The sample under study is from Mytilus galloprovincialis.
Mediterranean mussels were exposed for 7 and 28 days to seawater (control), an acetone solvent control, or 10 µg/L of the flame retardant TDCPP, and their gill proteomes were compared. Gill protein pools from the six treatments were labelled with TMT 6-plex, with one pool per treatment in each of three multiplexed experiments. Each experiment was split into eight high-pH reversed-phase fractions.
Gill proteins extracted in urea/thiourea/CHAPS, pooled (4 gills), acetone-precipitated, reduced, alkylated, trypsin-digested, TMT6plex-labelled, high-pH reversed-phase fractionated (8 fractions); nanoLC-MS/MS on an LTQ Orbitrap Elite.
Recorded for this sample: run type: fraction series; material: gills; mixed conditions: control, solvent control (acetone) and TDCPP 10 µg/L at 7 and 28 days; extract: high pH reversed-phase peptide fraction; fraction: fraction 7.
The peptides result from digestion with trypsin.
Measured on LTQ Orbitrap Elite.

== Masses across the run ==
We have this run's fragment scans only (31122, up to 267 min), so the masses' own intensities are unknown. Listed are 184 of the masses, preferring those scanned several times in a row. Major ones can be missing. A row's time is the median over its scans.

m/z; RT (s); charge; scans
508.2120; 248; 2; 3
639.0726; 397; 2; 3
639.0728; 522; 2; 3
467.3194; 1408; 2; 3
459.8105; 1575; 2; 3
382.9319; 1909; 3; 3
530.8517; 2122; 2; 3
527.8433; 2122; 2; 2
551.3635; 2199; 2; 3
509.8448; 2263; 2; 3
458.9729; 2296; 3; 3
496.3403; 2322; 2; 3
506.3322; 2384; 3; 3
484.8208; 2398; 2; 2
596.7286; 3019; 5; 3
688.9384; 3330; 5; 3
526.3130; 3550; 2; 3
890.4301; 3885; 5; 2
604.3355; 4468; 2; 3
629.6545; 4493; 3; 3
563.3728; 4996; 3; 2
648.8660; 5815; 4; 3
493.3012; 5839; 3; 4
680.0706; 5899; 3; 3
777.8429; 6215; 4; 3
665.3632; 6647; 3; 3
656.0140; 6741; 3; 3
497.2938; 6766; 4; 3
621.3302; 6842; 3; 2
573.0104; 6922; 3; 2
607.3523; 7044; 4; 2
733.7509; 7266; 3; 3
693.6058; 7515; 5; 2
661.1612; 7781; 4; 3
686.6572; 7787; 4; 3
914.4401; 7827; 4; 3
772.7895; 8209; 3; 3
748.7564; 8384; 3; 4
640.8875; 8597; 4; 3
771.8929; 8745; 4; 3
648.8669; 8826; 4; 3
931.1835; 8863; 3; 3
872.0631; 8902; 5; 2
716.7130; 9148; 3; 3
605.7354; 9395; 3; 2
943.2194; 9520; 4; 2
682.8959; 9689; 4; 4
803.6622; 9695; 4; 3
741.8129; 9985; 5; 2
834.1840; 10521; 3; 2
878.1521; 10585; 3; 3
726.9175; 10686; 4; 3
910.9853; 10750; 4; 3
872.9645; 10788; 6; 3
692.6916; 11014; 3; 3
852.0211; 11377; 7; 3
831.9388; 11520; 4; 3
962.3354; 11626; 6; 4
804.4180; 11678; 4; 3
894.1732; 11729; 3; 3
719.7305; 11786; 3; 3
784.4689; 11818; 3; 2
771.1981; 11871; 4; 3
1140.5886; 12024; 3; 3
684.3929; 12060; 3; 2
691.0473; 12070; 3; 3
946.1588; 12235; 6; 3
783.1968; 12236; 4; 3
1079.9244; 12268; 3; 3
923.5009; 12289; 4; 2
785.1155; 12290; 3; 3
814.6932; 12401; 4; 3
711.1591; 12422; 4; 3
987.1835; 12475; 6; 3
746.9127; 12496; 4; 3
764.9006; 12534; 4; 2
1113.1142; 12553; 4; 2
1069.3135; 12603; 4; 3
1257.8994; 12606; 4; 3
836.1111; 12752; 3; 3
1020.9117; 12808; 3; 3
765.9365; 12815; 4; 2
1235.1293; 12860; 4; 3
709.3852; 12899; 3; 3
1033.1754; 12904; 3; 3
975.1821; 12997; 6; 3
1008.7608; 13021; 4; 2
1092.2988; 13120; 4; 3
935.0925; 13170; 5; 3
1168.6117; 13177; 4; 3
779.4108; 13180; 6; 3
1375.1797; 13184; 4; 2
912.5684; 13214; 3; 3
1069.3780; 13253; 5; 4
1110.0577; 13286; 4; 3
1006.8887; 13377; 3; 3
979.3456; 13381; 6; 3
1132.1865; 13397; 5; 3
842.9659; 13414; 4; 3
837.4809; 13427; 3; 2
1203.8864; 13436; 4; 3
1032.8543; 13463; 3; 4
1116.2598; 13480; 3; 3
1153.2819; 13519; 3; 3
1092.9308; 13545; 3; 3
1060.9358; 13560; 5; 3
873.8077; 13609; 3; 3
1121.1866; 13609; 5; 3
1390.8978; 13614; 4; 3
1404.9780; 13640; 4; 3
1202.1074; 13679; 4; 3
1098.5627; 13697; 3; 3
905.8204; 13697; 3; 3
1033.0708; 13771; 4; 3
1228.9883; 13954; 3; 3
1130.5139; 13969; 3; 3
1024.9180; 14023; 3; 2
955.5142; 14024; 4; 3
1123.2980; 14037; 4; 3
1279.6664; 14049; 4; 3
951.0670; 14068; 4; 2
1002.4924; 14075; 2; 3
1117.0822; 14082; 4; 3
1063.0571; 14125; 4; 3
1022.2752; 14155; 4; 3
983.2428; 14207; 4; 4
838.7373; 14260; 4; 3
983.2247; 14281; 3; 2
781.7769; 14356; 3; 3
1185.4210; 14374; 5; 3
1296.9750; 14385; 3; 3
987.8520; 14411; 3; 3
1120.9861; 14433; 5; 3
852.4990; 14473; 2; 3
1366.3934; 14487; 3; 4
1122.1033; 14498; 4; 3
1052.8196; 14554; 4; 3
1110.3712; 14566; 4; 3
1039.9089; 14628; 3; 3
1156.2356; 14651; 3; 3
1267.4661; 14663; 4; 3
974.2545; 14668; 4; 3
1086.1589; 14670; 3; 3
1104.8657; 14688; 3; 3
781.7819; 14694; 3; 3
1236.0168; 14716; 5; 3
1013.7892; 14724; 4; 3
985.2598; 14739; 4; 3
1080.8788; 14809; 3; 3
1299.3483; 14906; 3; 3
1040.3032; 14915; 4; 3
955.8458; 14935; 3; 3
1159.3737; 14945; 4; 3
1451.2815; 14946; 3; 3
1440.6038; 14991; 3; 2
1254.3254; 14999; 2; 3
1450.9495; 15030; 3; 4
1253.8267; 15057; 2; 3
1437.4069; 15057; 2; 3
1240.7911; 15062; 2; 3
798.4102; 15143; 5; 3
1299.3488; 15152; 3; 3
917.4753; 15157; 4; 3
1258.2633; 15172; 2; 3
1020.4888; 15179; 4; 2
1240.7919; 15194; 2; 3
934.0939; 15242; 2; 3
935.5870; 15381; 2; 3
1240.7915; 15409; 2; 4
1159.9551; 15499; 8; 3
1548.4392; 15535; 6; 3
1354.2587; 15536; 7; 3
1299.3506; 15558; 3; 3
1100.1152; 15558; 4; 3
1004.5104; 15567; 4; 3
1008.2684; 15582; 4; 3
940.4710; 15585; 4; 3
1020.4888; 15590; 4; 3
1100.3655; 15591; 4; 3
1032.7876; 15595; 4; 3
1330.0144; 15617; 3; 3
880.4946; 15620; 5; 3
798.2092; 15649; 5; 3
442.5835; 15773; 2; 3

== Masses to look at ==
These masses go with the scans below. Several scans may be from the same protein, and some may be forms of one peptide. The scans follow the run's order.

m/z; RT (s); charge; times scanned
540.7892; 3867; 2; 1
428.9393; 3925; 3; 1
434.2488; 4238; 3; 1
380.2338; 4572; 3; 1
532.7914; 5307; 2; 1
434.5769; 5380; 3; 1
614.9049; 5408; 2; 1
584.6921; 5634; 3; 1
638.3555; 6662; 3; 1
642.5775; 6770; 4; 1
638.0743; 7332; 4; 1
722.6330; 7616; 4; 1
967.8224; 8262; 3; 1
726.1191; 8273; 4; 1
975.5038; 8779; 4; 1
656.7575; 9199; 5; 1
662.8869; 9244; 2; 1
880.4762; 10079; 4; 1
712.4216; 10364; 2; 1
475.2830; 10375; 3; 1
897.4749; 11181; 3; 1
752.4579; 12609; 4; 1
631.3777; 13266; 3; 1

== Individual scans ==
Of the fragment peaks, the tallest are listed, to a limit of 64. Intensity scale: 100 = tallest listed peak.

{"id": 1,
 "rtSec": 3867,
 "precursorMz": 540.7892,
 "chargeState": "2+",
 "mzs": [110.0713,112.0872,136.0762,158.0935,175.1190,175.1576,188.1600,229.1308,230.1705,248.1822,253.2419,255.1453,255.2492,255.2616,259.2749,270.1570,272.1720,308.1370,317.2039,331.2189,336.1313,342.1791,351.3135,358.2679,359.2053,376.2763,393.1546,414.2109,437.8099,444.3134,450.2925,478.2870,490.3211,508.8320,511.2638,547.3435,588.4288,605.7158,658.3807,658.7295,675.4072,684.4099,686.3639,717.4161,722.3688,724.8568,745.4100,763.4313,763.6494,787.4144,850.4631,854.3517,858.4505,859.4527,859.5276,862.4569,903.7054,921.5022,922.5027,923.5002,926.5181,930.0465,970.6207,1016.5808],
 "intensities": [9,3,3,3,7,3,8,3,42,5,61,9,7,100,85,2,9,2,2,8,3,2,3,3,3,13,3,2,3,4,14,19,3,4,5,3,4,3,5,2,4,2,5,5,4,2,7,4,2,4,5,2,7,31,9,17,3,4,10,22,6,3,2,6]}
Fragment ions:
| m/z | ion |
|---|---|
| 112.0872 | Imm-R-NH3 |
| 158.0935 | y1-NH3 |
| 175.1190 | y1 |
| 230.1705 | intact tag |
| 255.1453 | y2-NH3 |
| 272.1720 | y2 |
| 331.2189 | b1 |
| 342.1791 | y3-NH3 |
| 359.2053 | y3 |
| 450.2925 | a2 |
| 478.2870 | b2 |
| 547.3435 | a3 |
| 658.3807 | b4-CH4SO |
| 686.3639 | y6-CH4SO |
| 722.3688 | b4 |
| 745.4100 | b5-CH4SO |
First choice: (+229.16)-TFPM(+15.99)SPR 0.90
Protein: Tektin (MGAL_10B026084, A0A8B6GHQ1)

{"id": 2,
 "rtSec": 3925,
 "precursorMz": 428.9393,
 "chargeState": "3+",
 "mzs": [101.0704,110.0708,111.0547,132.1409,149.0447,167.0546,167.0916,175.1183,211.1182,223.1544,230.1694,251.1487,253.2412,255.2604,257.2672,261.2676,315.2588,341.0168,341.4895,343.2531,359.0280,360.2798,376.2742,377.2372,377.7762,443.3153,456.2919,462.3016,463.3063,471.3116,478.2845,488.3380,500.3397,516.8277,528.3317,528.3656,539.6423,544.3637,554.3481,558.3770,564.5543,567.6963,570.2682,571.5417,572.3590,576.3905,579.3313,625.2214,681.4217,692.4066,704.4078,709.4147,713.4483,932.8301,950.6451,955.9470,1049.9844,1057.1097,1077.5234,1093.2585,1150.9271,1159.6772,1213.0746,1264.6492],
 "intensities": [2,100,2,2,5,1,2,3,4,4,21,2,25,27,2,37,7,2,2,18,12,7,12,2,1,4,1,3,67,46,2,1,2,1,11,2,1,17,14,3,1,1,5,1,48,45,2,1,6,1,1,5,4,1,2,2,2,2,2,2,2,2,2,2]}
Fragment ions:
| m/z | ion |
|---|---|
| 101.0704 | Imm-Q |
| 110.0708 | Imm-H |
| 223.1544 | y2-H2O²⁺ |
| 230.1694 | intact tag |
| 251.1487 | internal-HL |
| 315.2588 | a1 |
| 343.2531 | b1 |
| 376.2742 | y1 |
| 443.3153 | a2 |
| 463.3063 | y2 |
| 471.3116 | b2 |
| 544.3637 | a3 |
| 554.3481 | b3-H2O |
| 558.3770 | y3-H2O |
| 572.3590 | b3 |
| 576.3905 | y3 |
| 681.4217 | a4 |
| 709.4147 | b4 |
| 713.4483 | y4 |
First choice: (+229.16)-LQTHLSK(+229.16) 0.99
Protein: Tektin (MGAL_10B026084, A0A8B6GHQ1)

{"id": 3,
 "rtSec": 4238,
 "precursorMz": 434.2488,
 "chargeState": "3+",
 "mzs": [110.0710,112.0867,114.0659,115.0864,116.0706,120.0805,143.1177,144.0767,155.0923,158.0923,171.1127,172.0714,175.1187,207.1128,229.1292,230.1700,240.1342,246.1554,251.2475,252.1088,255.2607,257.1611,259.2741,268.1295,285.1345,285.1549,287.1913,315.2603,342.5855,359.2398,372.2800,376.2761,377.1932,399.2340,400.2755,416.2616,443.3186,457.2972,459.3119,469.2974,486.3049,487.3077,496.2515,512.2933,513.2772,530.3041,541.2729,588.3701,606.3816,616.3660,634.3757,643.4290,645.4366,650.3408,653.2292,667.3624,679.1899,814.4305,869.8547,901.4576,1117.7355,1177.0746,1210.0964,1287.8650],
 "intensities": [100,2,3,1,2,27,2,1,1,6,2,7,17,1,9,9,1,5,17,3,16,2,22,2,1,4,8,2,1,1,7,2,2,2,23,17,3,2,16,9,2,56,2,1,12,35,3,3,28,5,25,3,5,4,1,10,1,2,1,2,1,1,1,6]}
Fragment ions:
| m/z | ion |
|---|---|
| 110.0710 | Imm-H |
| 112.0867 | Imm-R-NH3 |
| 120.0805 | Imm-F |
| 143.1177 | internal-GI-CO |
| 144.0767 | internal-NG-CO |
| 158.0923 | y1-NH3 |
| 171.1127 | internal-GI |
| 172.0714 | internal-NG |
| 175.1187 | y1 |
| 229.1292 | y2-NH3 |
| 230.1700 | intact tag |
| 246.1554 | y2 |
| 252.1088 | internal-HN |
| 285.1345 | internal-FH |
| 285.1549 | internal-NGI |
| 287.1913 | b1 |
| 359.2398 | y3 |
| 372.2800 | a2 |
| 399.2340 | y4-NH3 |
| 400.2755 | b2 |
| 416.2616 | y4 |
| 459.3119 | a3 |
| 469.2974 | b3-H2O |
| 487.3077 | b3 |
| 513.2772 | y5-NH3 |
| 530.3041 | y5 |
| 606.3816 | a4 |
| 616.3660 | b4-H2O |
| 634.3757 | b4 |
| 650.3408 | y6-NH3 |
| 667.3624 | y6 |
| 814.4305 | y7 |
| 901.4576 | y8 |
First choice: (+229.16)-GLSFHNGIAR 0.99
Protein: Tektin (MGAL_10B026084, A0A8B6GHQ1)

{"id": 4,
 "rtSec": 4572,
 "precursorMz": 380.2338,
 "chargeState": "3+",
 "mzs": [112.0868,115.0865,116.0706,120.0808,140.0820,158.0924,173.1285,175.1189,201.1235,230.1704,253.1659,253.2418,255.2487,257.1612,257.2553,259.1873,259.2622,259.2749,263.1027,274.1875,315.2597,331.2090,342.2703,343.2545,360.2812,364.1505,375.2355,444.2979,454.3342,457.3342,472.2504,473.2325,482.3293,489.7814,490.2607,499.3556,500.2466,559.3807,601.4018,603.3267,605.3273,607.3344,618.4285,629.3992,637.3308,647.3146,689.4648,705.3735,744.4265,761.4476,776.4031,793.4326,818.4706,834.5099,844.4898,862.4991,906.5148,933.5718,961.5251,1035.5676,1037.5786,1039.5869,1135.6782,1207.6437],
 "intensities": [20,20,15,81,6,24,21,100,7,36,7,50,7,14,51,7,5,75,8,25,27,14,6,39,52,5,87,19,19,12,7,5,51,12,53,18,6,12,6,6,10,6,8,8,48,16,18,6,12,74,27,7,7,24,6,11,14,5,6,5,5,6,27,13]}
Fragment ions:
| m/z | ion |
|---|---|
| 112.0868 | Imm-R-NH3 |
| 120.0808 | Imm-F |
| 158.0924 | y1-NH3 |
| 173.1285 | internal-TV-CO |
| 175.1189 | y1 |
| 201.1235 | internal-TV |
| 230.1704 | intact tag |
| 257.1612 | y2-NH3 |
| 263.1027 | internal-FD |
| 274.1875 | y2 |
| 315.2597 | a1 |
| 343.2545 | b1 |
| 364.1505 | internal-FDT |
| 375.2355 | y3 |
| 472.2504 | y4-H2O |
| 473.2325 | y4-NH3 |
| 482.3293 | b2-NH3 |
| 490.2607 | y4 |
| 499.3556 | b2 |
| 618.4285 | a3 |
| 629.3992 | b3-NH3 |
| 637.3308 | y5 |
| 744.4265 | b4-NH3 |
| 761.4476 | b4 |
| 776.4031 | y6-NH3 |
| 793.4326 | y6 |
| 844.4898 | b5-H2O |
| 862.4991 | b5 |
| 1135.6782 | prec |
First choice: (+229.16)-LRFDTVR with an M+3 precursor 0.99
Protein: Tektin (MGAL_10B026084, A0A8B6GHQ1)

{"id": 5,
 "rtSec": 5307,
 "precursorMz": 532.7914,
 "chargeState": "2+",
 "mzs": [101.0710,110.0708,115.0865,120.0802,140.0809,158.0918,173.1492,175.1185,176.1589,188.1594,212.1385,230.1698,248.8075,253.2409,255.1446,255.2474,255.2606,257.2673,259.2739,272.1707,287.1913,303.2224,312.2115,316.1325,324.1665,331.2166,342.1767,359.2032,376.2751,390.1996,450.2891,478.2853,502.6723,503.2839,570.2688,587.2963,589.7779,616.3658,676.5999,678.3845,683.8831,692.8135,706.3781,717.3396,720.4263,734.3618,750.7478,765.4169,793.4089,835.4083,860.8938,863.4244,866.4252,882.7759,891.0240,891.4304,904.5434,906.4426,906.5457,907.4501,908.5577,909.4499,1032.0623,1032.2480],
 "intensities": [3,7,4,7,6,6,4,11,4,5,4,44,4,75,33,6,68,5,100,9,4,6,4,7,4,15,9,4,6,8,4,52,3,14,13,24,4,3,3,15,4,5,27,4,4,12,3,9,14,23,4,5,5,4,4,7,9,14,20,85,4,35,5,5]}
Relative to scan 1, this peptide measures about 16.00 Da lighter. The peaks in common include that scan's b1, b2, y1, y2 and y3. Shifted by that mass: scan 1's b4 to 706.3781.
Fragment ions:
| m/z | ion |
|---|---|
| 120.0802 | Imm-F |
| 158.0918 | y1-NH3 |
| 175.1185 | y1 |
| 230.1698 | intact tag |
| 255.1446 | y2-NH3 |
| 272.1707 | y2 |
| 303.2224 | a1 |
| 316.1325 | internal-PMS |
| 331.2166 | b1 |
| 342.1767 | y3-NH3 |
| 359.2032 | y3 |
| 450.2891 | a2 |
| 478.2853 | b2 |
| 570.2688 | y5-NH3 |
| 587.2963 | y5 |
| 678.3845 | a4 |
| 706.3781 | b4 |
| 717.3396 | y6-NH3 |
| 734.3618 | y6 |
| 765.4169 | a5 |
| 793.4089 | b5 |
First choice: (+229.16)-TFPMSPR 0.98
Protein: Tektin (MGAL_10B026084, A0A8B6GHQ1)

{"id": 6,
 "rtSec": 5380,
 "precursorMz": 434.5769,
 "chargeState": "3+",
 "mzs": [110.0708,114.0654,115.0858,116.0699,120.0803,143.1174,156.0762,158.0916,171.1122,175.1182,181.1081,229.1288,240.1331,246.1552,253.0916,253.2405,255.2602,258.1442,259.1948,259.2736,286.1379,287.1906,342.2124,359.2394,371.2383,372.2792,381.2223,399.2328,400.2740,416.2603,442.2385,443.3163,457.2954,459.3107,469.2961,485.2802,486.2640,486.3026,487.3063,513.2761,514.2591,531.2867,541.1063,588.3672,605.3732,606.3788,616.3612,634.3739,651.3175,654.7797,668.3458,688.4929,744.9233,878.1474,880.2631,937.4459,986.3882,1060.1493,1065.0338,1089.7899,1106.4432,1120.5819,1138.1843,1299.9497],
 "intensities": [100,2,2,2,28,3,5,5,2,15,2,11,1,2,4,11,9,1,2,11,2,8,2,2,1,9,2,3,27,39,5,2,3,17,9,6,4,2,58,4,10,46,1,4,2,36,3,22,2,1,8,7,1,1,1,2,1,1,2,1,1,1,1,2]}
Relative to scan 3, this peptide measures about 0.98 Da heavier. Recurring here: that scan's b1, b2, b3, b4, y1, y2, y3 and y4. Moved by the same mass: that scan's y5 to 531.2867, y6 to 668.3458.
Fragment ions:
| m/z | ion |
|---|---|
| 110.0708 | Imm-H |
| 120.0803 | Imm-F |
| 143.1174 | internal-GI-CO |
| 158.0916 | y1-NH3 |
| 171.1122 | internal-GI |
| 175.1182 | y1 |
| 229.1288 | y2-NH3 |
| 246.1552 | y2 |
| 253.0916 | internal-HN(+0.98) |
| 259.1948 | a1 |
| 286.1379 | internal-N(+0.98)GI |
| 287.1906 | b1 |
| 342.2124 | y3-NH3 |
| 359.2394 | y3 |
| 372.2792 | a2 |
| 399.2328 | y4-NH3 |
| 400.2740 | b2 |
| 416.2603 | y4 |
| 459.3107 | a3 |
| 469.2961 | b3-H2O |
| 487.3063 | b3 |
| 514.2591 | y5-NH3 |
| 531.2867 | y5 |
| 606.3788 | a4 |
| 616.3612 | b4-H2O |
| 634.3739 | b4 |
| 651.3175 | y6-NH3 |
| 668.3458 | y6 |
First choice: (+229.16)-GLSFHN(+0.98)GIAR 0.99
Protein: Tektin (MGAL_10B026084, A0A8B6GHQ1)

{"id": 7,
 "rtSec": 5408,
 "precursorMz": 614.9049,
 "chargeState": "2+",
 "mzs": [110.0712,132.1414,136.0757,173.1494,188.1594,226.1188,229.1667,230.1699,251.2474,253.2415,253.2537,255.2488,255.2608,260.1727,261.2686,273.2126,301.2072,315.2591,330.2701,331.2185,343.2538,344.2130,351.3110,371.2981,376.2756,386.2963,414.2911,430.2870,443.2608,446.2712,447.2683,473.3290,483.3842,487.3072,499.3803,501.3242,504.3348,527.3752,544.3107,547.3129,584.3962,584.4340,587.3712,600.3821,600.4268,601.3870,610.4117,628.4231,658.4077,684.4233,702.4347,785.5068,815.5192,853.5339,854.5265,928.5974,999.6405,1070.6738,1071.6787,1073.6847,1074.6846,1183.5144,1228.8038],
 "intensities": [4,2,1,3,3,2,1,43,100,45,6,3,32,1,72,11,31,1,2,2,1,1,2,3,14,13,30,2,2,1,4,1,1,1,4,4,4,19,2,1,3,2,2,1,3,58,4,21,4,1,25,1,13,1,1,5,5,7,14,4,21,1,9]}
Fragment ions:
| m/z | ion |
|---|---|
| 230.1699 | intact tag |
| 273.2126 | a1 |
| 301.2072 | b1 |
| 376.2756 | y1 |
| 386.2963 | a2 |
| 414.2911 | b2 |
| 487.3072 | y2-NH3 |
| 499.3803 | a3 |
| 504.3348 | y2 |
| 527.3752 | b3 |
| 600.4268 | a4 |
| 601.3870 | y3 |
| 610.4117 | b4-H2O |
| 628.4231 | b4 |
| 684.4233 | y4-H2O |
| 702.4347 | y4 |
| 815.5192 | y5 |
| 853.5339 | b6 |
| 928.5974 | y6 |
| 1228.8038 | prec |
First choice: (+229.16)-AIITPQK(+229.16) 0.99
Protein: EF-hand domain-containing protein (MGAL_10B052765, A0A8B6EQ50)

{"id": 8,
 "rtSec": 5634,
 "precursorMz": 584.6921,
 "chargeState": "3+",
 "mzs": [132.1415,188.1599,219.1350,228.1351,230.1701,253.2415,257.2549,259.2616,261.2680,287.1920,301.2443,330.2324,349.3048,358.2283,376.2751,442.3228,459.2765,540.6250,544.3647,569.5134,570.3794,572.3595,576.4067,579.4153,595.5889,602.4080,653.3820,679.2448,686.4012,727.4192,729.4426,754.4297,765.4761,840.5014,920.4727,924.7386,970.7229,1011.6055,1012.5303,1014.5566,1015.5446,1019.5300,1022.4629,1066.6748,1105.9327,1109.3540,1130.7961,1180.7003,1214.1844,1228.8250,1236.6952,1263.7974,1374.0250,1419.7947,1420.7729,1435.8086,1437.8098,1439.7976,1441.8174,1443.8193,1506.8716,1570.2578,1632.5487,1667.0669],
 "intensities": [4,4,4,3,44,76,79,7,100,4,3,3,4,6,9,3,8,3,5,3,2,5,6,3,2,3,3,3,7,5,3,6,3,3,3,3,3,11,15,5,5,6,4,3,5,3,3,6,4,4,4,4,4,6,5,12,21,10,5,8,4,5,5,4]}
Fragment ions:
| m/z | ion |
|---|---|
| 230.1701 | intact tag |
| 287.1920 | b1 |
| 330.2324 | a2 |
| 358.2283 | b2 |
| 376.2751 | y1 |
| 459.2765 | b3 |
| 544.3647 | a4 |
| 572.3595 | b4 |
| 686.4012 | b5 |
| 1019.5300 | b8 |
| 1066.6748 | y5 |
| 1180.7003 | y6 |
First choice: (+229.16)-GATINAFDK(+229.16)K(+229.16) 0.90
Protein: Serine/threonine-protein phosphatase 6 regulatory ankyrin repeat subunit A (MGAL_10B079087, A0A8B6F7G8)

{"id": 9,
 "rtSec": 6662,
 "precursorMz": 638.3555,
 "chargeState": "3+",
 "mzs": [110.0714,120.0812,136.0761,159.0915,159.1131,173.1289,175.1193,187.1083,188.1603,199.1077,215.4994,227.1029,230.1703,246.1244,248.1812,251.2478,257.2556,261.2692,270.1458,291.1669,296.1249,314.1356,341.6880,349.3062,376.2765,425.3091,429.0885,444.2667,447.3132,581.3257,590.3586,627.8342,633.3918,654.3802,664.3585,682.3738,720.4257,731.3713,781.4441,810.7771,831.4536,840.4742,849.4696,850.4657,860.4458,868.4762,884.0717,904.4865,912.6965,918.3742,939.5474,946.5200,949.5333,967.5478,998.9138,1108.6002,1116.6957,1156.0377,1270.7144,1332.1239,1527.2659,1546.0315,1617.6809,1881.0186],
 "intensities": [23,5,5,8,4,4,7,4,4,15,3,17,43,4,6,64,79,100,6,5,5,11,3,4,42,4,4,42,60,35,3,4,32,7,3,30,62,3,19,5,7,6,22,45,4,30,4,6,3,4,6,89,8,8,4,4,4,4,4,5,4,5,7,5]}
Fragment ions:
| m/z | ion |
|---|---|
| 110.0714 | Imm-H |
| 159.0915 | Imm-W |
| 159.1131 | internal-VS-CO |
| 187.1083 | internal-VS |
| 199.1077 | internal-PE-CO |
| 227.1029 | internal-PE |
| 230.1703 | intact tag |
| 291.1669 | b3²⁺ |
| 296.1249 | internal-PES-H2O |
| 314.1356 | internal-PES |
| 341.6880 | b4²⁺ |
| 376.2765 | y1 |
| 444.2667 | b2 |
| 447.3132 | y2 |
| 581.3257 | b3 |
| 633.3918 | y3 |
| 654.3802 | a4 |
| 664.3585 | b4-H2O |
| 682.3738 | b4 |
| 720.4257 | y4 |
| 781.4441 | b5 |
| 831.4536 | y5-H2O |
| 840.4742 | a6 |
| 849.4696 | y5 |
| 850.4657 | b6-H2O |
| 868.4762 | b6 |
| 939.5474 | a7 |
| 946.5200 | y6 |
| 949.5333 | b7-H2O |
| 967.5478 | b7 |
First choice: (+229.16)-VDHTVSVPESWAK(+229.16) 0.99
Protein: Tektin (MGAL_10B026084, A0A8B6GHQ1)

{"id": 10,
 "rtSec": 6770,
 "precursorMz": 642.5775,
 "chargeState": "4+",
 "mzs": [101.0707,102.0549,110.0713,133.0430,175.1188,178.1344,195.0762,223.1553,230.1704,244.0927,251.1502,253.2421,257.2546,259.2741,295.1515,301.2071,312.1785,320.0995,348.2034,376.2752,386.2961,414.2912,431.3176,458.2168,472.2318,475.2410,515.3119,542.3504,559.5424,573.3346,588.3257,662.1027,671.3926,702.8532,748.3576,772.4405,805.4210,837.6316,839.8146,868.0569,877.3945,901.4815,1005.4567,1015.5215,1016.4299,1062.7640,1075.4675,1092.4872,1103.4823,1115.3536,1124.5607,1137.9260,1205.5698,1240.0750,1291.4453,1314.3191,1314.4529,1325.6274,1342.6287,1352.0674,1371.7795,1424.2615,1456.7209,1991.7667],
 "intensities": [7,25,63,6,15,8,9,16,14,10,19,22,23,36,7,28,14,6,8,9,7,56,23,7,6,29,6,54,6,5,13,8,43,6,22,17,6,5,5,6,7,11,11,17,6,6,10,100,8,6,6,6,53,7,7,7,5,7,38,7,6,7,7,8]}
Fragment ions:
| m/z | ion |
|---|---|
| 101.0707 | Imm-Q |
| 102.0549 | Imm-E |
| 110.0713 | Imm-H |
| 133.0430 | Imm-C(cam) |
| 175.1188 | y1 |
| 223.1553 | internal-LH-CO |
| 230.1704 | intact tag |
| 244.0927 | internal-EN |
| 251.1502 | internal-LH |
| 295.1515 | y2-NH3 |
| 301.2071 | b1 |
| 312.1785 | y2 |
| 348.2034 | internal-PLH |
| 386.2961 | a2 |
| 414.2912 | b2 |
| 458.2168 | y3-NH3 |
| 475.2410 | y3 |
| 542.3504 | b3 |
| 588.3257 | y4 |
| 671.3926 | b4 |
| 748.3576 | y5 |
| 772.4405 | b5 |
| 877.3945 | y6 |
| 901.4815 | b6 |
| 1005.4567 | y7 |
| 1015.5215 | b7 |
| 1075.4675 | y8-NH3 |
| 1092.4872 | y8 |
| 1205.5698 | y9 |
| 1342.6287 | y10 |
First choice: (+229.16)-ALQETENPLHISQEC(+57.02)LYHR 0.99
Protein: Tektin (MGAL_10B026084, A0A8B6GHQ1)

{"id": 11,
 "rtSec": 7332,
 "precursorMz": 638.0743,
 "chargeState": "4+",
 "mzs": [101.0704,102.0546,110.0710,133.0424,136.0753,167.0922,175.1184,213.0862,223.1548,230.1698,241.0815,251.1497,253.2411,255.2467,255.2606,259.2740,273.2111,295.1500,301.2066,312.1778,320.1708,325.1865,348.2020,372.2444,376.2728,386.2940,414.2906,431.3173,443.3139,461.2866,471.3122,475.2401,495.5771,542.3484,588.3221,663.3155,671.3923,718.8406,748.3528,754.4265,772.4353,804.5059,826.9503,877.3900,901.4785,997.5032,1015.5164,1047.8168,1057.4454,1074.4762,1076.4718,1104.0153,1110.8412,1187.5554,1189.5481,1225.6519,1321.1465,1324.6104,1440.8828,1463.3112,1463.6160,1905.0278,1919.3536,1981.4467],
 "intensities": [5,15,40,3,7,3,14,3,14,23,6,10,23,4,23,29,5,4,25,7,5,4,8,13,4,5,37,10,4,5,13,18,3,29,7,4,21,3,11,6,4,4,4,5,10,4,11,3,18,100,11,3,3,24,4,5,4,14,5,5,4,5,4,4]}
Compared with scan 10, this peptide measures about 18.01 Da lighter. Shared peaks include scan 10's b6, b7, y1, y2, y3, y4, y5 and y6. Shifted by that mass: scan 10's y8 to 1074.4762, y9 to 1187.5554, y10 to 1324.6104.
Fragment ions:
| m/z | ion |
|---|---|
| 101.0704 | Imm-Q |
| 102.0546 | Imm-E |
| 110.0710 | Imm-H |
| 133.0424 | Imm-C(cam) |
| 136.0753 | Imm-Y |
| 175.1184 | y1 |
| 223.1548 | internal-LH-CO |
| 230.1698 | intact tag |
| 251.1497 | internal-LH |
| 273.2111 | a1 |
| 295.1500 | y2-NH3 |
| 301.2066 | b1 |
| 312.1778 | y2 |
| 320.1708 | internal-HIS(-18.01) |
| 325.1865 | internal-NPL |
| 348.2020 | internal-PLH |
| 386.2940 | a2 |
| 414.2906 | b2 |
| 461.2866 | internal-PLHI |
| 475.2401 | y3 |
| 542.3484 | b3 |
| 588.3221 | y4 |
| 671.3923 | b4 |
| 748.3528 | y5 |
| 754.4265 | b5-H2O |
| 772.4353 | b5 |
| 877.3900 | y6 |
| 901.4785 | b6 |
| 997.5032 | b7-H2O |
| 1015.5164 | b7 |
| 1057.4454 | y8-NH3 |
| 1074.4762 | y8 |
| 1187.5554 | y9 |
| 1225.6519 | b9 |
| 1324.6104 | y10 |
First choice: (+229.16)-ALQETENPLHIS(-18.01)QEC(+57.02)LYHR 0.85
Protein: Tektin (MGAL_10B026084, A0A8B6GHQ1)

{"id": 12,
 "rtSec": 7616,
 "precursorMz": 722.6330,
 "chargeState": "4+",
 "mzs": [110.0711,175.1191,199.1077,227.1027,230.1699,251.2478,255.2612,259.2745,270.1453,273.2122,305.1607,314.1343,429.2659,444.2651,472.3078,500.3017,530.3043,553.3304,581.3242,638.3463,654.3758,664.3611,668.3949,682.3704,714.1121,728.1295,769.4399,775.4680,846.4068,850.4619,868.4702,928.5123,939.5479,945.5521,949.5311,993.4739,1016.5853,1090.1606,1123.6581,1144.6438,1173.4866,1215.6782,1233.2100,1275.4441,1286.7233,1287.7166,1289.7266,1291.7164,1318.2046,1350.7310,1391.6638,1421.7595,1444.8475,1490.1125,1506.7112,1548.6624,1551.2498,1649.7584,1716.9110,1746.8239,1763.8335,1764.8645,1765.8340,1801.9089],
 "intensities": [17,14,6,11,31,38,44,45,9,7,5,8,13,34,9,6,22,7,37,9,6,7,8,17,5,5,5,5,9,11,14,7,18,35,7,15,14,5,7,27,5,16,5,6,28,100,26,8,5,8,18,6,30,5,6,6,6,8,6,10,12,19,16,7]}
Relative to scan 9, the neutral mass is about 974.46 Da heavier. Recurring here: that scan's b2, b3, b4 and b6. Moved by the same mass: scan 9's y1 to 1350.7310 (y9 here), y2 to 1421.7595 (y10 here).
Fragment ions:
| m/z | ion |
|---|---|
| 110.0711 | Imm-H |
| 175.1191 | y1 |
| 230.1699 | intact tag |
| 314.1343 | internal-PES |
| 444.2651 | b2 |
| 530.3043 | y4 |
| 553.3304 | a3 |
| 581.3242 | b3 |
| 654.3758 | a4 |
| 664.3611 | b4-H2O |
| 682.3704 | b4 |
| 846.4068 | y7 |
| 850.4619 | b6-H2O |
| 868.4702 | b6 |
| 928.5123 | internal-PESWAK(+229.16) |
| 949.5311 | b7-H2O |
| 993.4739 | y8 |
| 1350.7310 | y9 |
| 1421.7595 | y10 |
First choice: (+229.16)-VDHTVSVPESWAK(+229.16)FSNDNIQR 0.99
Protein: Tektin (MGAL_10B026084, A0A8B6GHQ1)
Apparently also in the isolation window: (+229.16)-AQAPATIGLAFR (2+, m/z 722.93): b2 429.2659, b3 500.3017, b5 668.3949, b6 769.4399, b8 939.5479, y9 945.5521, y10 1016.5853, y11 1144.6438

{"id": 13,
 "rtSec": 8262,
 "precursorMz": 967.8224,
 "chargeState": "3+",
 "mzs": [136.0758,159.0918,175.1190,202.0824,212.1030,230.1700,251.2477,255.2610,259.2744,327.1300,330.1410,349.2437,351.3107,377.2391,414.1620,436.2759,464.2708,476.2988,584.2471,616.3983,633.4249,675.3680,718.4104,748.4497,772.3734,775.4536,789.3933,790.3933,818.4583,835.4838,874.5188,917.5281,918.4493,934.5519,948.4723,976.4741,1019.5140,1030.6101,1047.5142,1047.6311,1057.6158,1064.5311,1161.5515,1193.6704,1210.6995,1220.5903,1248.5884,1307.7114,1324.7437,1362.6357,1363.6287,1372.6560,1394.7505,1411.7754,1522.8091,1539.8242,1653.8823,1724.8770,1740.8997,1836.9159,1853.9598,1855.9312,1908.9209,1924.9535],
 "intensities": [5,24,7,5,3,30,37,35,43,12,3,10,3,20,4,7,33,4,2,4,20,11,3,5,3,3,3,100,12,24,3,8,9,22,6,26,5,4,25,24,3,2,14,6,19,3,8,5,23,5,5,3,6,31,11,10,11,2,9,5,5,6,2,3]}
Fragment ions:
| m/z | ion |
|---|---|
| 136.0758 | Imm-Y |
| 159.0918 | Imm-W |
| 175.1190 | y1 |
| 202.0824 | internal-NS |
| 212.1030 | internal-PN |
| 230.1700 | intact tag |
| 327.1300 | internal-PND |
| 330.1410 | internal-SNQ |
| 349.2437 | a1 |
| 377.2391 | b1 |
| 414.1620 | internal-SPND |
| 436.2759 | a2 |
| 464.2708 | b2 |
| 584.2471 | internal-PNDWA |
| 616.3983 | y3-NH3 |
| 633.4249 | y3 |
| 675.3680 | b4 |
| 748.4497 | y4 |
| 790.3933 | b5 |
| 818.4583 | y5-NH3 |
| 835.4838 | y5 |
| 917.5281 | y6-NH3 |
| 934.5519 | y6 |
| 948.4723 | a6 |
| 976.4741 | b6 |
| 1019.5140 | a7 |
| 1030.6101 | y7-NH3 |
| 1047.5142 | b7 |
| 1047.6311 | y7 |
| 1161.5515 | b8 |
| 1193.6704 | y8-NH3 |
| 1210.6995 | y8 |
| 1220.5903 | a9 |
| 1248.5884 | b9 |
| 1307.7114 | y9-NH3 |
| 1324.7437 | y9 |
| 1362.6357 | b10 |
| 1363.6287 | b10 isotope |
| 1394.7505 | y10-NH3 |
| 1411.7754 | y10 |
| 1522.8091 | y11-NH3 |
| 1539.8242 | y11 |
| 1653.8823 | y12 |
| 1740.8997 | y13 |
First choice: (+229.16)-FSPNDWANSNQSNYLVSDK(+229.16)TR 0.99
Protein: Tektin (MGAL_10B026084, A0A8B6GHQ1)

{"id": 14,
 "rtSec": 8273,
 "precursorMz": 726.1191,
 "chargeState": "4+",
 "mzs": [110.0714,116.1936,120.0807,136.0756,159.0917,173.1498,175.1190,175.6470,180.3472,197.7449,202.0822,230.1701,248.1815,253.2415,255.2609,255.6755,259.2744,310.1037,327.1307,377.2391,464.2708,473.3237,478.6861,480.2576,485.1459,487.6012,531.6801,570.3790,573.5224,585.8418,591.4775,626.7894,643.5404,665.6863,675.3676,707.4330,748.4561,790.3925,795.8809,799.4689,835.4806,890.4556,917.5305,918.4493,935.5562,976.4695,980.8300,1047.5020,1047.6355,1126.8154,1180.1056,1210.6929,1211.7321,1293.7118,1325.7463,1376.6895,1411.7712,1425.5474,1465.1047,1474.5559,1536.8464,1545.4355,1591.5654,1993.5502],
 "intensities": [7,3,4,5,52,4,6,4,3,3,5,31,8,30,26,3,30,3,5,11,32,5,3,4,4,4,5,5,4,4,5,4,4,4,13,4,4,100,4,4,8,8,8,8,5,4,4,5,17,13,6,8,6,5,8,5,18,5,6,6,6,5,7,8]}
Same neutral mass as scan 13, in a different charge state and at about the same time. Recurring here: that scan's b6, b7, y1, y4, y5, y7, y8 and y10.
Fragment ions:
| m/z | ion |
|---|---|
| 120.0807 | Imm-F |
| 136.0756 | Imm-Y |
| 159.0917 | Imm-W |
| 175.1190 | y1 |
| 202.0822 | internal-NS |
| 230.1701 | intact tag |
| 327.1307 | internal-PND |
| 377.2391 | b1 |
| 464.2708 | b2 |
| 675.3676 | b4 |
| 748.4561 | y4 |
| 790.3925 | b5 |
| 835.4806 | y5 |
| 917.5305 | y6-NH3 |
| 976.4695 | b6 |
| 1047.5020 | b7 |
| 1047.6355 | y7 |
| 1210.6929 | y8 |
| 1411.7712 | y10 |
First choice: (+229.16)-FSPNDWANSNQSNYLVSDK(+229.16)TR 0.99
Protein: Tektin (MGAL_10B026084, A0A8B6GHQ1)

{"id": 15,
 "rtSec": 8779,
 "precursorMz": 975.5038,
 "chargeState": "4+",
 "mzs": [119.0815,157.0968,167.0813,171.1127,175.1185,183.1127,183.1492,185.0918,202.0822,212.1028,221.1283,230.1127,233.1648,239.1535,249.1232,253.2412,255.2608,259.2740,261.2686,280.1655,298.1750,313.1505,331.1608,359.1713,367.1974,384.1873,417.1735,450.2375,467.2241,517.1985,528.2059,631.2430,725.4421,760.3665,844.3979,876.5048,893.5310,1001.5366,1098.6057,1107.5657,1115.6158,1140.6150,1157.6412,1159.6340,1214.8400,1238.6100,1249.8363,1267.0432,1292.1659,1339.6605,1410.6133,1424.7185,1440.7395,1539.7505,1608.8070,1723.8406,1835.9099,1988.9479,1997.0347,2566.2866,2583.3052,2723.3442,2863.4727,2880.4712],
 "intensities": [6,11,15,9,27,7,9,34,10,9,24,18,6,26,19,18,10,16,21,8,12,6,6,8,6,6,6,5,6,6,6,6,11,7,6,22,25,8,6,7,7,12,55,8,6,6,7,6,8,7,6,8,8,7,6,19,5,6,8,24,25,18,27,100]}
Fragment ions:
| m/z | ion |
|---|---|
| 157.0968 | internal-PS-CO |
| 167.0813 | internal-PS-H2O |
| 171.1127 | b2 |
| 175.1185 | y1 |
| 185.0918 | internal-PS |
| 202.0822 | internal-SN |
| 212.1028 | internal-TQ-H2O |
| 221.1283 | internal-TF-CO |
| 230.1127 | internal-TQ |
| 249.1232 | internal-TF |
| 280.1655 | internal-LPS-H2O |
| 298.1750 | internal-LPS |
| 313.1505 | internal-TQT-H2O |
| 331.1608 | internal-TQT |
| 450.2375 | internal-PAPSP |
| 725.4421 | y6 |
| 876.5048 | y8-NH3 |
| 893.5310 | y8 |
| 1140.6150 | y10-NH3 |
| 1157.6412 | y10 |
| 1292.1659 | y21²⁺ |
| 1440.7395 | y24²⁺ |
| 2566.2866 | y21-NH3 |
| 2583.3052 | y21 |
| 2863.4727 | y24-NH3 |
| 2880.4712 | y24 |
First choice: LGGSNTQTFLPSISTMQASYK(+229.16)ANDTYPAPSPLRR 0.60
Protein: Tektin (MGAL_10B026084, A0A8B6GHQ1), if the peptide is right

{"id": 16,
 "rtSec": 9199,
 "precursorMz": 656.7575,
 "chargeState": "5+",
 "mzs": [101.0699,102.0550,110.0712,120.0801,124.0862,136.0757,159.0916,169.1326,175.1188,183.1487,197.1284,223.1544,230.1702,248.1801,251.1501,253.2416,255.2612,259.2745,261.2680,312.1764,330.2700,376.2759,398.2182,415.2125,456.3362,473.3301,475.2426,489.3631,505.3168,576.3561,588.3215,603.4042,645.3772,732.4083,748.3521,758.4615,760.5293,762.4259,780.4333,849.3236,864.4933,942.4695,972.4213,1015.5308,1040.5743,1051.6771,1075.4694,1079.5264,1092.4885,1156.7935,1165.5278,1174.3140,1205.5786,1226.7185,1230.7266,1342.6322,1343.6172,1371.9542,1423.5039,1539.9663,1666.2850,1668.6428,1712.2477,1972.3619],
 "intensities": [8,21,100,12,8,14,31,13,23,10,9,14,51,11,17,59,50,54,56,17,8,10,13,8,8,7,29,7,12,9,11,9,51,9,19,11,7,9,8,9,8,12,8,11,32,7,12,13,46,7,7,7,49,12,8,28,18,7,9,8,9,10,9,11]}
Against scan 10, this peptide measures about 712.47 Da heavier. The peaks in common include scan 10's y1, y2, y3, y4, y5, y8, y9 and y10.
Fragment ions:
| m/z | ion |
|---|---|
| 101.0699 | Imm-Q |
| 102.0550 | Imm-E |
| 110.0712 | Imm-H |
| 136.0757 | Imm-Y |
| 175.1188 | y1 |
| 230.1702 | intact tag |
| 312.1764 | y2 |
| 456.3362 | b2 |
| 475.2426 | y3 |
| 588.3215 | y4 |
| 748.3521 | y5 |
| 864.4933 | b11²⁺ |
| 1075.4694 | y8-NH3 |
| 1092.4885 | y8 |
| 1205.5786 | y9 |
| 1342.6322 | y10 |
First choice: (+229.16)-ILEK(+229.16)ALQETENPLHISQEC(+57.02)LYHR 0.90
Protein: Tektin (MGAL_10B026084, A0A8B6GHQ1)

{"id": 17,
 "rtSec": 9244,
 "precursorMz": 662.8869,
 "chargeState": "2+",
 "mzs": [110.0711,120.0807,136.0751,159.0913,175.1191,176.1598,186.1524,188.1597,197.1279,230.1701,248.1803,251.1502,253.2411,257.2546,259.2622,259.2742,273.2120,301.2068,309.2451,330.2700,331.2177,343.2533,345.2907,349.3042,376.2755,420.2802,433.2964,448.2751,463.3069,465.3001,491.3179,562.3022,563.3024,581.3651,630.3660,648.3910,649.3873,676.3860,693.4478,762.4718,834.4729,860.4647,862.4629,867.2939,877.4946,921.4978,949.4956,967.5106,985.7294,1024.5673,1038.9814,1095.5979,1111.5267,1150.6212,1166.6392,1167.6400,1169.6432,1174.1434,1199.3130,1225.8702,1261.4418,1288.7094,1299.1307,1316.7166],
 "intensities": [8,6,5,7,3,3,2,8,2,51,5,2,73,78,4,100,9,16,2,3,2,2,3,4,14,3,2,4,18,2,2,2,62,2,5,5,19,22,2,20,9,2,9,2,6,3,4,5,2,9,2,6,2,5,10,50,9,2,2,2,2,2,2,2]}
Fragment ions:
| m/z | ion |
|---|---|
| 120.0807 | Imm-F |
| 159.0913 | Imm-W |
| 230.1701 | intact tag |
| 273.2120 | a1 |
| 301.2068 | b1 |
| 376.2755 | y1 |
| 420.2802 | a2 |
| 448.2751 | b2 |
| 463.3069 | y2 |
| 563.3024 | b3 |
| 648.3910 | a4 |
| 649.3873 | y3 |
| 676.3860 | b4 |
| 762.4718 | y4 |
| 834.4729 | a5 |
| 860.4647 | y5-NH3 |
| 862.4629 | b5 |
| 877.4946 | y5 |
| 921.4978 | a6 |
| 949.4956 | b6 |
| 1024.5673 | y6 |
First choice: (+229.16)-AFDLWSK(+229.16) 0.99
Protein: Matrix metalloproteinase-14 (Membrane-inserted) (MGAL_10B064187, A0A8B6GWE8)

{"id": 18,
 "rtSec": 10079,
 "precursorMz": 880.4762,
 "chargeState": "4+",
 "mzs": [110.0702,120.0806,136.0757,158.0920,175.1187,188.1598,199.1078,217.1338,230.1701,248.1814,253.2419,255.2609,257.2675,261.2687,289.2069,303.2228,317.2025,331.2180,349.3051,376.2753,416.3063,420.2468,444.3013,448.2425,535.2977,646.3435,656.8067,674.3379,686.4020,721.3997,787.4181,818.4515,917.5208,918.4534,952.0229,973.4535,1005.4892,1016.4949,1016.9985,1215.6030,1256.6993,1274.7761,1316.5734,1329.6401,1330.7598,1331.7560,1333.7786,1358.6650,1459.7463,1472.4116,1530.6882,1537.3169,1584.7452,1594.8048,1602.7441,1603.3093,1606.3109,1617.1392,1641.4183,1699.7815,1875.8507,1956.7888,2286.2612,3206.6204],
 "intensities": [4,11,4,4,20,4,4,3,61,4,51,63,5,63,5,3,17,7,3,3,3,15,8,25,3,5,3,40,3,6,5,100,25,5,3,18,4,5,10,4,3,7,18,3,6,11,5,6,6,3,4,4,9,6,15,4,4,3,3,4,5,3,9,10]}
Fragment ions:
| m/z | ion |
|---|---|
| 120.0806 | Imm-F |
| 158.0920 | y1-NH3 |
| 175.1187 | y1 |
| 230.1701 | intact tag |
| 289.2069 | a1 |
| 317.2025 | b1 |
| 420.2468 | a2 |
| 448.2425 | b2 |
| 535.2977 | y5 |
| 646.3435 | a4 |
| 674.3379 | b4 |
| 686.4020 | internal-DNVK(+229.16) |
| 721.3997 | y7 |
| 818.4515 | y8 |
| 917.5208 | y9 |
| 918.4534 | b6 |
| 1005.4892 | b7 |
| 1016.4949 | b16²⁺ |
| 1016.9985 | b16²⁺ isotope |
| 1215.6030 | b9-NH3 |
| 1274.7761 | y10 |
| 1329.6401 | b10-NH3 |
First choice: (+229.16)-SMPEPFSARNQLSELDNVK(+229.16)VPSVFAAAR 0.90
Protein: Tektin (MGAL_10B026084, A0A8B6GHQ1)

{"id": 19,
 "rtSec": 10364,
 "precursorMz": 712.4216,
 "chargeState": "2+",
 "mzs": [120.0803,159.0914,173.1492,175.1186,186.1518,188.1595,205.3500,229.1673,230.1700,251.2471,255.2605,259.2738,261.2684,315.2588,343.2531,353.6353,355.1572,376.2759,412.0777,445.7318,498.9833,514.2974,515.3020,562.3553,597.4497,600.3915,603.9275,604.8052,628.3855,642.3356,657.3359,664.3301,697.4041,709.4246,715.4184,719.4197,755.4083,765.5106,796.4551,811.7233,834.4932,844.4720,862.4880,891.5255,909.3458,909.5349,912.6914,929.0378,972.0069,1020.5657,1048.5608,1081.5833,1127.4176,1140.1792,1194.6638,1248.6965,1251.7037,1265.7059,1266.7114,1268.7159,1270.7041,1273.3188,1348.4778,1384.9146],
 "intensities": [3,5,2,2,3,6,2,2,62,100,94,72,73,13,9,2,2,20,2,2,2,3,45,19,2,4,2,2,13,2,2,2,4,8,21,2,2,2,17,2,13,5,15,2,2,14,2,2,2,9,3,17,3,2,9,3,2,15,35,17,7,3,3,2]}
Fragment ions:
| m/z | ion |
|---|---|
| 120.0803 | Imm-F |
| 159.0914 | Imm-W |
| 230.1700 | intact tag |
| 315.2588 | a1 |
| 343.2531 | b1 |
| 376.2759 | y1 |
| 515.3020 | b3 |
| 562.3553 | y2 |
| 600.3915 | a4 |
| 628.3855 | b4 |
| 697.4041 | b5-H2O |
| 709.4246 | y3 |
| 715.4184 | b5 |
| 796.4551 | y4 |
| 834.4932 | a6 |
| 844.4720 | b6-H2O |
| 862.4880 | b6 |
| 891.5255 | y5-H2O |
| 909.5349 | y5 |
| 1020.5657 | a7 |
| 1048.5608 | b7 |
| 1081.5833 | y7 |
First choice: (+229.16)-IGDISFWK(+229.16) 0.99
Protein: Tektin (MGAL_10B026084, A0A8B6GHQ1)

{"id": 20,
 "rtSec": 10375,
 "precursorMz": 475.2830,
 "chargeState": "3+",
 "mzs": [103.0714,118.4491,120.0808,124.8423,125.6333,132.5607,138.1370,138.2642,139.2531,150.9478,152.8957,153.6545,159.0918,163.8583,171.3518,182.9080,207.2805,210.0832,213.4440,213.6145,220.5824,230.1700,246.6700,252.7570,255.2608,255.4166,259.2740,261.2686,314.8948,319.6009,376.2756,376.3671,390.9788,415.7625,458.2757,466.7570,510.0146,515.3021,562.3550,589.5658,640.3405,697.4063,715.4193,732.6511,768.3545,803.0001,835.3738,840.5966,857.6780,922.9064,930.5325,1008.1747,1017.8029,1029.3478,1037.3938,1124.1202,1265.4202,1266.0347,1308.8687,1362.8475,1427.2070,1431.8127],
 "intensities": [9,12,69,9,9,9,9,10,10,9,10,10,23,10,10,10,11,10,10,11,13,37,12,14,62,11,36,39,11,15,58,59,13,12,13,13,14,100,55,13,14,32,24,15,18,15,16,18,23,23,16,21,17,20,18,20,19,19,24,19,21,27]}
The same neutral mass as scan 19, at another charge and at about the same time. Recurring here: scan 19's b3, b5, y1 and y2.
Fragment ions:
| m/z | ion |
|---|---|
| 120.0808 | Imm-F |
| 159.0918 | Imm-W |
| 230.1700 | intact tag |
| 376.2756 | y1 |
| 515.3021 | b3 |
| 562.3550 | y2 |
| 697.4063 | b5-H2O |
| 715.4193 | b5 |
First choice: (+229.16)-IGDISFWK(+229.16) 0.95
Protein: Tektin (MGAL_10B026084, A0A8B6GHQ1)

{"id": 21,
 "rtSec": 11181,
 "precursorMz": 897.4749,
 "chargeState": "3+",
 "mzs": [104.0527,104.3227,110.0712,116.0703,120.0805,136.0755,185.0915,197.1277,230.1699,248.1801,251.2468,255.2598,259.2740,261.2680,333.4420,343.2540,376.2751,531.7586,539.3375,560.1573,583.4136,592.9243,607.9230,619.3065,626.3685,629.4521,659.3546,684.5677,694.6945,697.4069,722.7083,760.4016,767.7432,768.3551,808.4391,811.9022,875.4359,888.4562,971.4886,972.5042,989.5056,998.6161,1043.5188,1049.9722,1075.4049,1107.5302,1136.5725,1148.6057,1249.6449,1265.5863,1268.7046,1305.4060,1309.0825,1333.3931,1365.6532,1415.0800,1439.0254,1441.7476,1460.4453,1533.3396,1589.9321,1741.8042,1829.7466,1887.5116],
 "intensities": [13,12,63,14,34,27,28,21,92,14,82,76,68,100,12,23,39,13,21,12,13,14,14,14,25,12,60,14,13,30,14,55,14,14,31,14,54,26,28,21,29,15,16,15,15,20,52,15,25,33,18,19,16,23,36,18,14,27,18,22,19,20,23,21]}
Fragment ions:
| m/z | ion |
|---|---|
| 104.0527 | Imm-M |
| 120.0805 | Imm-F |
| 136.0755 | Imm-Y |
| 230.1699 | intact tag |
| 343.2540 | b1 |
| 376.2751 | y1 |
| 539.3375 | y2 |
| 626.3685 | y3 |
| 659.3546 | b5 |
| 697.4069 | y4 |
| 760.4016 | b6 |
| 808.4391 | y5-NH3 |
| 888.4562 | b7 |
| 971.4886 | b8-H2O |
| 989.5056 | b8 |
| 1136.5725 | b9 |
| 1249.6449 | b10 |
| 1441.7476 | y11 |
First choice: (+229.16)-LGGSN(+0.98)TQTFLPSISTMQASYK(+229.16) 0.95
Protein: Tektin (MGAL_10B026084, A0A8B6GHQ1)

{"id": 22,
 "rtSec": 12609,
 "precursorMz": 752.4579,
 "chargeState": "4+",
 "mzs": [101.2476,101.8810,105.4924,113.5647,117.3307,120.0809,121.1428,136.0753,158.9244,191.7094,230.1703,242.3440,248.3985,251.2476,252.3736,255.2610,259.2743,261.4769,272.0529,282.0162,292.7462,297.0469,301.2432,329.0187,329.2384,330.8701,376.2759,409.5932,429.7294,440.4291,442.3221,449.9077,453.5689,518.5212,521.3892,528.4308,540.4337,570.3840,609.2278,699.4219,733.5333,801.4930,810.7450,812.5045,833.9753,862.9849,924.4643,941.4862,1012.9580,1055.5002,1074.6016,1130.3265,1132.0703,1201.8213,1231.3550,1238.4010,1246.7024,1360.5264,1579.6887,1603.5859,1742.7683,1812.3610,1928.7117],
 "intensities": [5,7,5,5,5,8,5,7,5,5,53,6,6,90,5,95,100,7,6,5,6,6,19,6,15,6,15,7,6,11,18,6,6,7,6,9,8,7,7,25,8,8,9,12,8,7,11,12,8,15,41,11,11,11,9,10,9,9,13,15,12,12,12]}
Fragment ions:
| m/z | ion |
|---|---|
| 120.0809 | Imm-F |
| 230.1703 | intact tag |
| 301.2432 | a1 |
| 329.2384 | b1 |
| 376.2759 | y1 |
| 442.3221 | b2 |
| 570.3840 | b3 |
| 699.4219 | b4 |
| 733.5333 | y2 |
| 812.5045 | b5 |
| 1074.6016 | b7 |
| 1201.8213 | y6 |
First choice: (+229.16)-VLQEIFDMEK(+229.16)NIELIK(+229.16)K(+229.16) 0.99
Protein: Tektin (MGAL_10B026084, A0A8B6GHQ1)

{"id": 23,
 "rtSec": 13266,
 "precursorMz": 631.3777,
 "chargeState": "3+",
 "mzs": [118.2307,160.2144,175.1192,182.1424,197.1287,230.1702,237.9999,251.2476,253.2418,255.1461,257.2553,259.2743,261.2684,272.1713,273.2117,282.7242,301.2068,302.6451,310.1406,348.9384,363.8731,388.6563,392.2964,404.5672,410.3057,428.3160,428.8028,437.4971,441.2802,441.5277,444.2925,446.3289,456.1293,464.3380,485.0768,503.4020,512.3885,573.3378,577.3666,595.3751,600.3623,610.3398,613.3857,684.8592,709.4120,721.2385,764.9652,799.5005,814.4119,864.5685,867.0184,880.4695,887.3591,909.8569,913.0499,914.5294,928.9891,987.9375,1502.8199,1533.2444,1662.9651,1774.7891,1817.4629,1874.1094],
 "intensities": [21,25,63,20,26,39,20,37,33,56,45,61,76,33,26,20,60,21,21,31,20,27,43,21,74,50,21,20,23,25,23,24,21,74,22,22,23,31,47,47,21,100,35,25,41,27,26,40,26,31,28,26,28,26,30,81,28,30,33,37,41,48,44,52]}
Fragment ions:
| m/z | ion |
|---|---|
| 175.1192 | y1 |
| 230.1702 | intact tag |
| 273.2117 | a1 |
| 301.2068 | b1 |
| 310.1406 | internal-PPD |
| 444.2925 | y4 |
| 573.3378 | y5 |
| 610.3398 | b4 |
| 709.4120 | b5 |
| 799.5005 | y7 |
| 914.5294 | y8 |
First choice: (+229.16)-APPDVIRDILEGVLR 0.95
Protein: Cytoplasmic dynein 2 heavy chain 1 (MGAL_10B034164, A0A8B6GUP3)

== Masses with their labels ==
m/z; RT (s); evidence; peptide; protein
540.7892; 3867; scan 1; (+229.16)-TFPM(+15.99)SPR; Tektin (A0A8B6GHQ1)
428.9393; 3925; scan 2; (+229.16)-LQTHLSK(+229.16); Tektin (A0A8B6GHQ1)
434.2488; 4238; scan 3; (+229.16)-GLSFHNGIAR; Tektin (A0A8B6GHQ1)
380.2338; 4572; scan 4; (+229.16)-LRFDTVR with an M+3 precursor; Tektin (A0A8B6GHQ1)
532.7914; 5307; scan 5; (+229.16)-TFPMSPR; Tektin (A0A8B6GHQ1)
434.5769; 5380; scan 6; (+229.16)-GLSFHN(+0.98)GIAR; Tektin (A0A8B6GHQ1)
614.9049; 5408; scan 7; (+229.16)-AIITPQK(+229.16); EF-hand domain-containing protein (A0A8B6EQ50)
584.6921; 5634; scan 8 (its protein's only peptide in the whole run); (+229.16)-GATINAFDK(+229.16)K(+229.16); Serine/threonine-protein phosphatase 6 regulatory ankyrin repeat subunit A (A0A8B6F7G8) (rests on one peptide)
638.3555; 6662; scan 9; (+229.16)-VDHTVSVPESWAK(+229.16); Tektin (A0A8B6GHQ1)
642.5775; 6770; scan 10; (+229.16)-ALQETENPLHISQEC(+57.02)LYHR; Tektin (A0A8B6GHQ1)
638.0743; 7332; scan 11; (+229.16)-ALQETENPLHIS(-18.01)QEC(+57.02)LYHR; Tektin (A0A8B6GHQ1)
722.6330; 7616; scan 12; (+229.16)-VDHTVSVPESWAK(+229.16)FSNDNIQR; Tektin (A0A8B6GHQ1)
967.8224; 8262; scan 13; (+229.16)-FSPNDWANSNQSNYLVSDK(+229.16)TR; Tektin (A0A8B6GHQ1)
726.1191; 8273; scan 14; (+229.16)-FSPNDWANSNQSNYLVSDK(+229.16)TR; Tektin (A0A8B6GHQ1)
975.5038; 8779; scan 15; LGGSNTQTFLPSISTMQASYK(+229.16)ANDTYPAPSPLRR (uncertain); Tektin (A0A8B6GHQ1), if the peptide is right
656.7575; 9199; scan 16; (+229.16)-ILEK(+229.16)ALQETENPLHISQEC(+57.02)LYHR; Tektin (A0A8B6GHQ1)
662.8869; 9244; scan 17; (+229.16)-AFDLWSK(+229.16); Matrix metalloproteinase-14 (Membrane-inserted) (A0A8B6GWE8)
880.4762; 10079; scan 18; (+229.16)-SMPEPFSARNQLSELDNVK(+229.16)VPSVFAAAR; Tektin (A0A8B6GHQ1)
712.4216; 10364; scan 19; (+229.16)-IGDISFWK(+229.16); Tektin (A0A8B6GHQ1)
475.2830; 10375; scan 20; (+229.16)-IGDISFWK(+229.16); Tektin (A0A8B6GHQ1)
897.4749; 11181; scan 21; (+229.16)-LGGSN(+0.98)TQTFLPSISTMQASYK(+229.16); Tektin (A0A8B6GHQ1)
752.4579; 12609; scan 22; (+229.16)-VLQEIFDMEK(+229.16)NIELIK(+229.16)K(+229.16); Tektin (A0A8B6GHQ1)
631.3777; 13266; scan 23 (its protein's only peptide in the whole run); (+229.16)-APPDVIRDILEGVLR; Cytoplasmic dynein 2 heavy chain 1 (A0A8B6GUP3) (rests on one peptide)

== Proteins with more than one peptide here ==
- Scans 1, 2, 3, 4, 5, 6, 9, 10, 11, 12, 13, 14, 16, 18, 19, 20, 21 and 22: 13 peptides of Tektin (MGAL_10B026084, A0A8B6GHQ1). These scans cover residues 52-72, 112-139, 146-166, 172-178, 202-209, 232-254, 332-362, 413-436 and 531-537 of its 541 residues. Scan 15 may belong here too.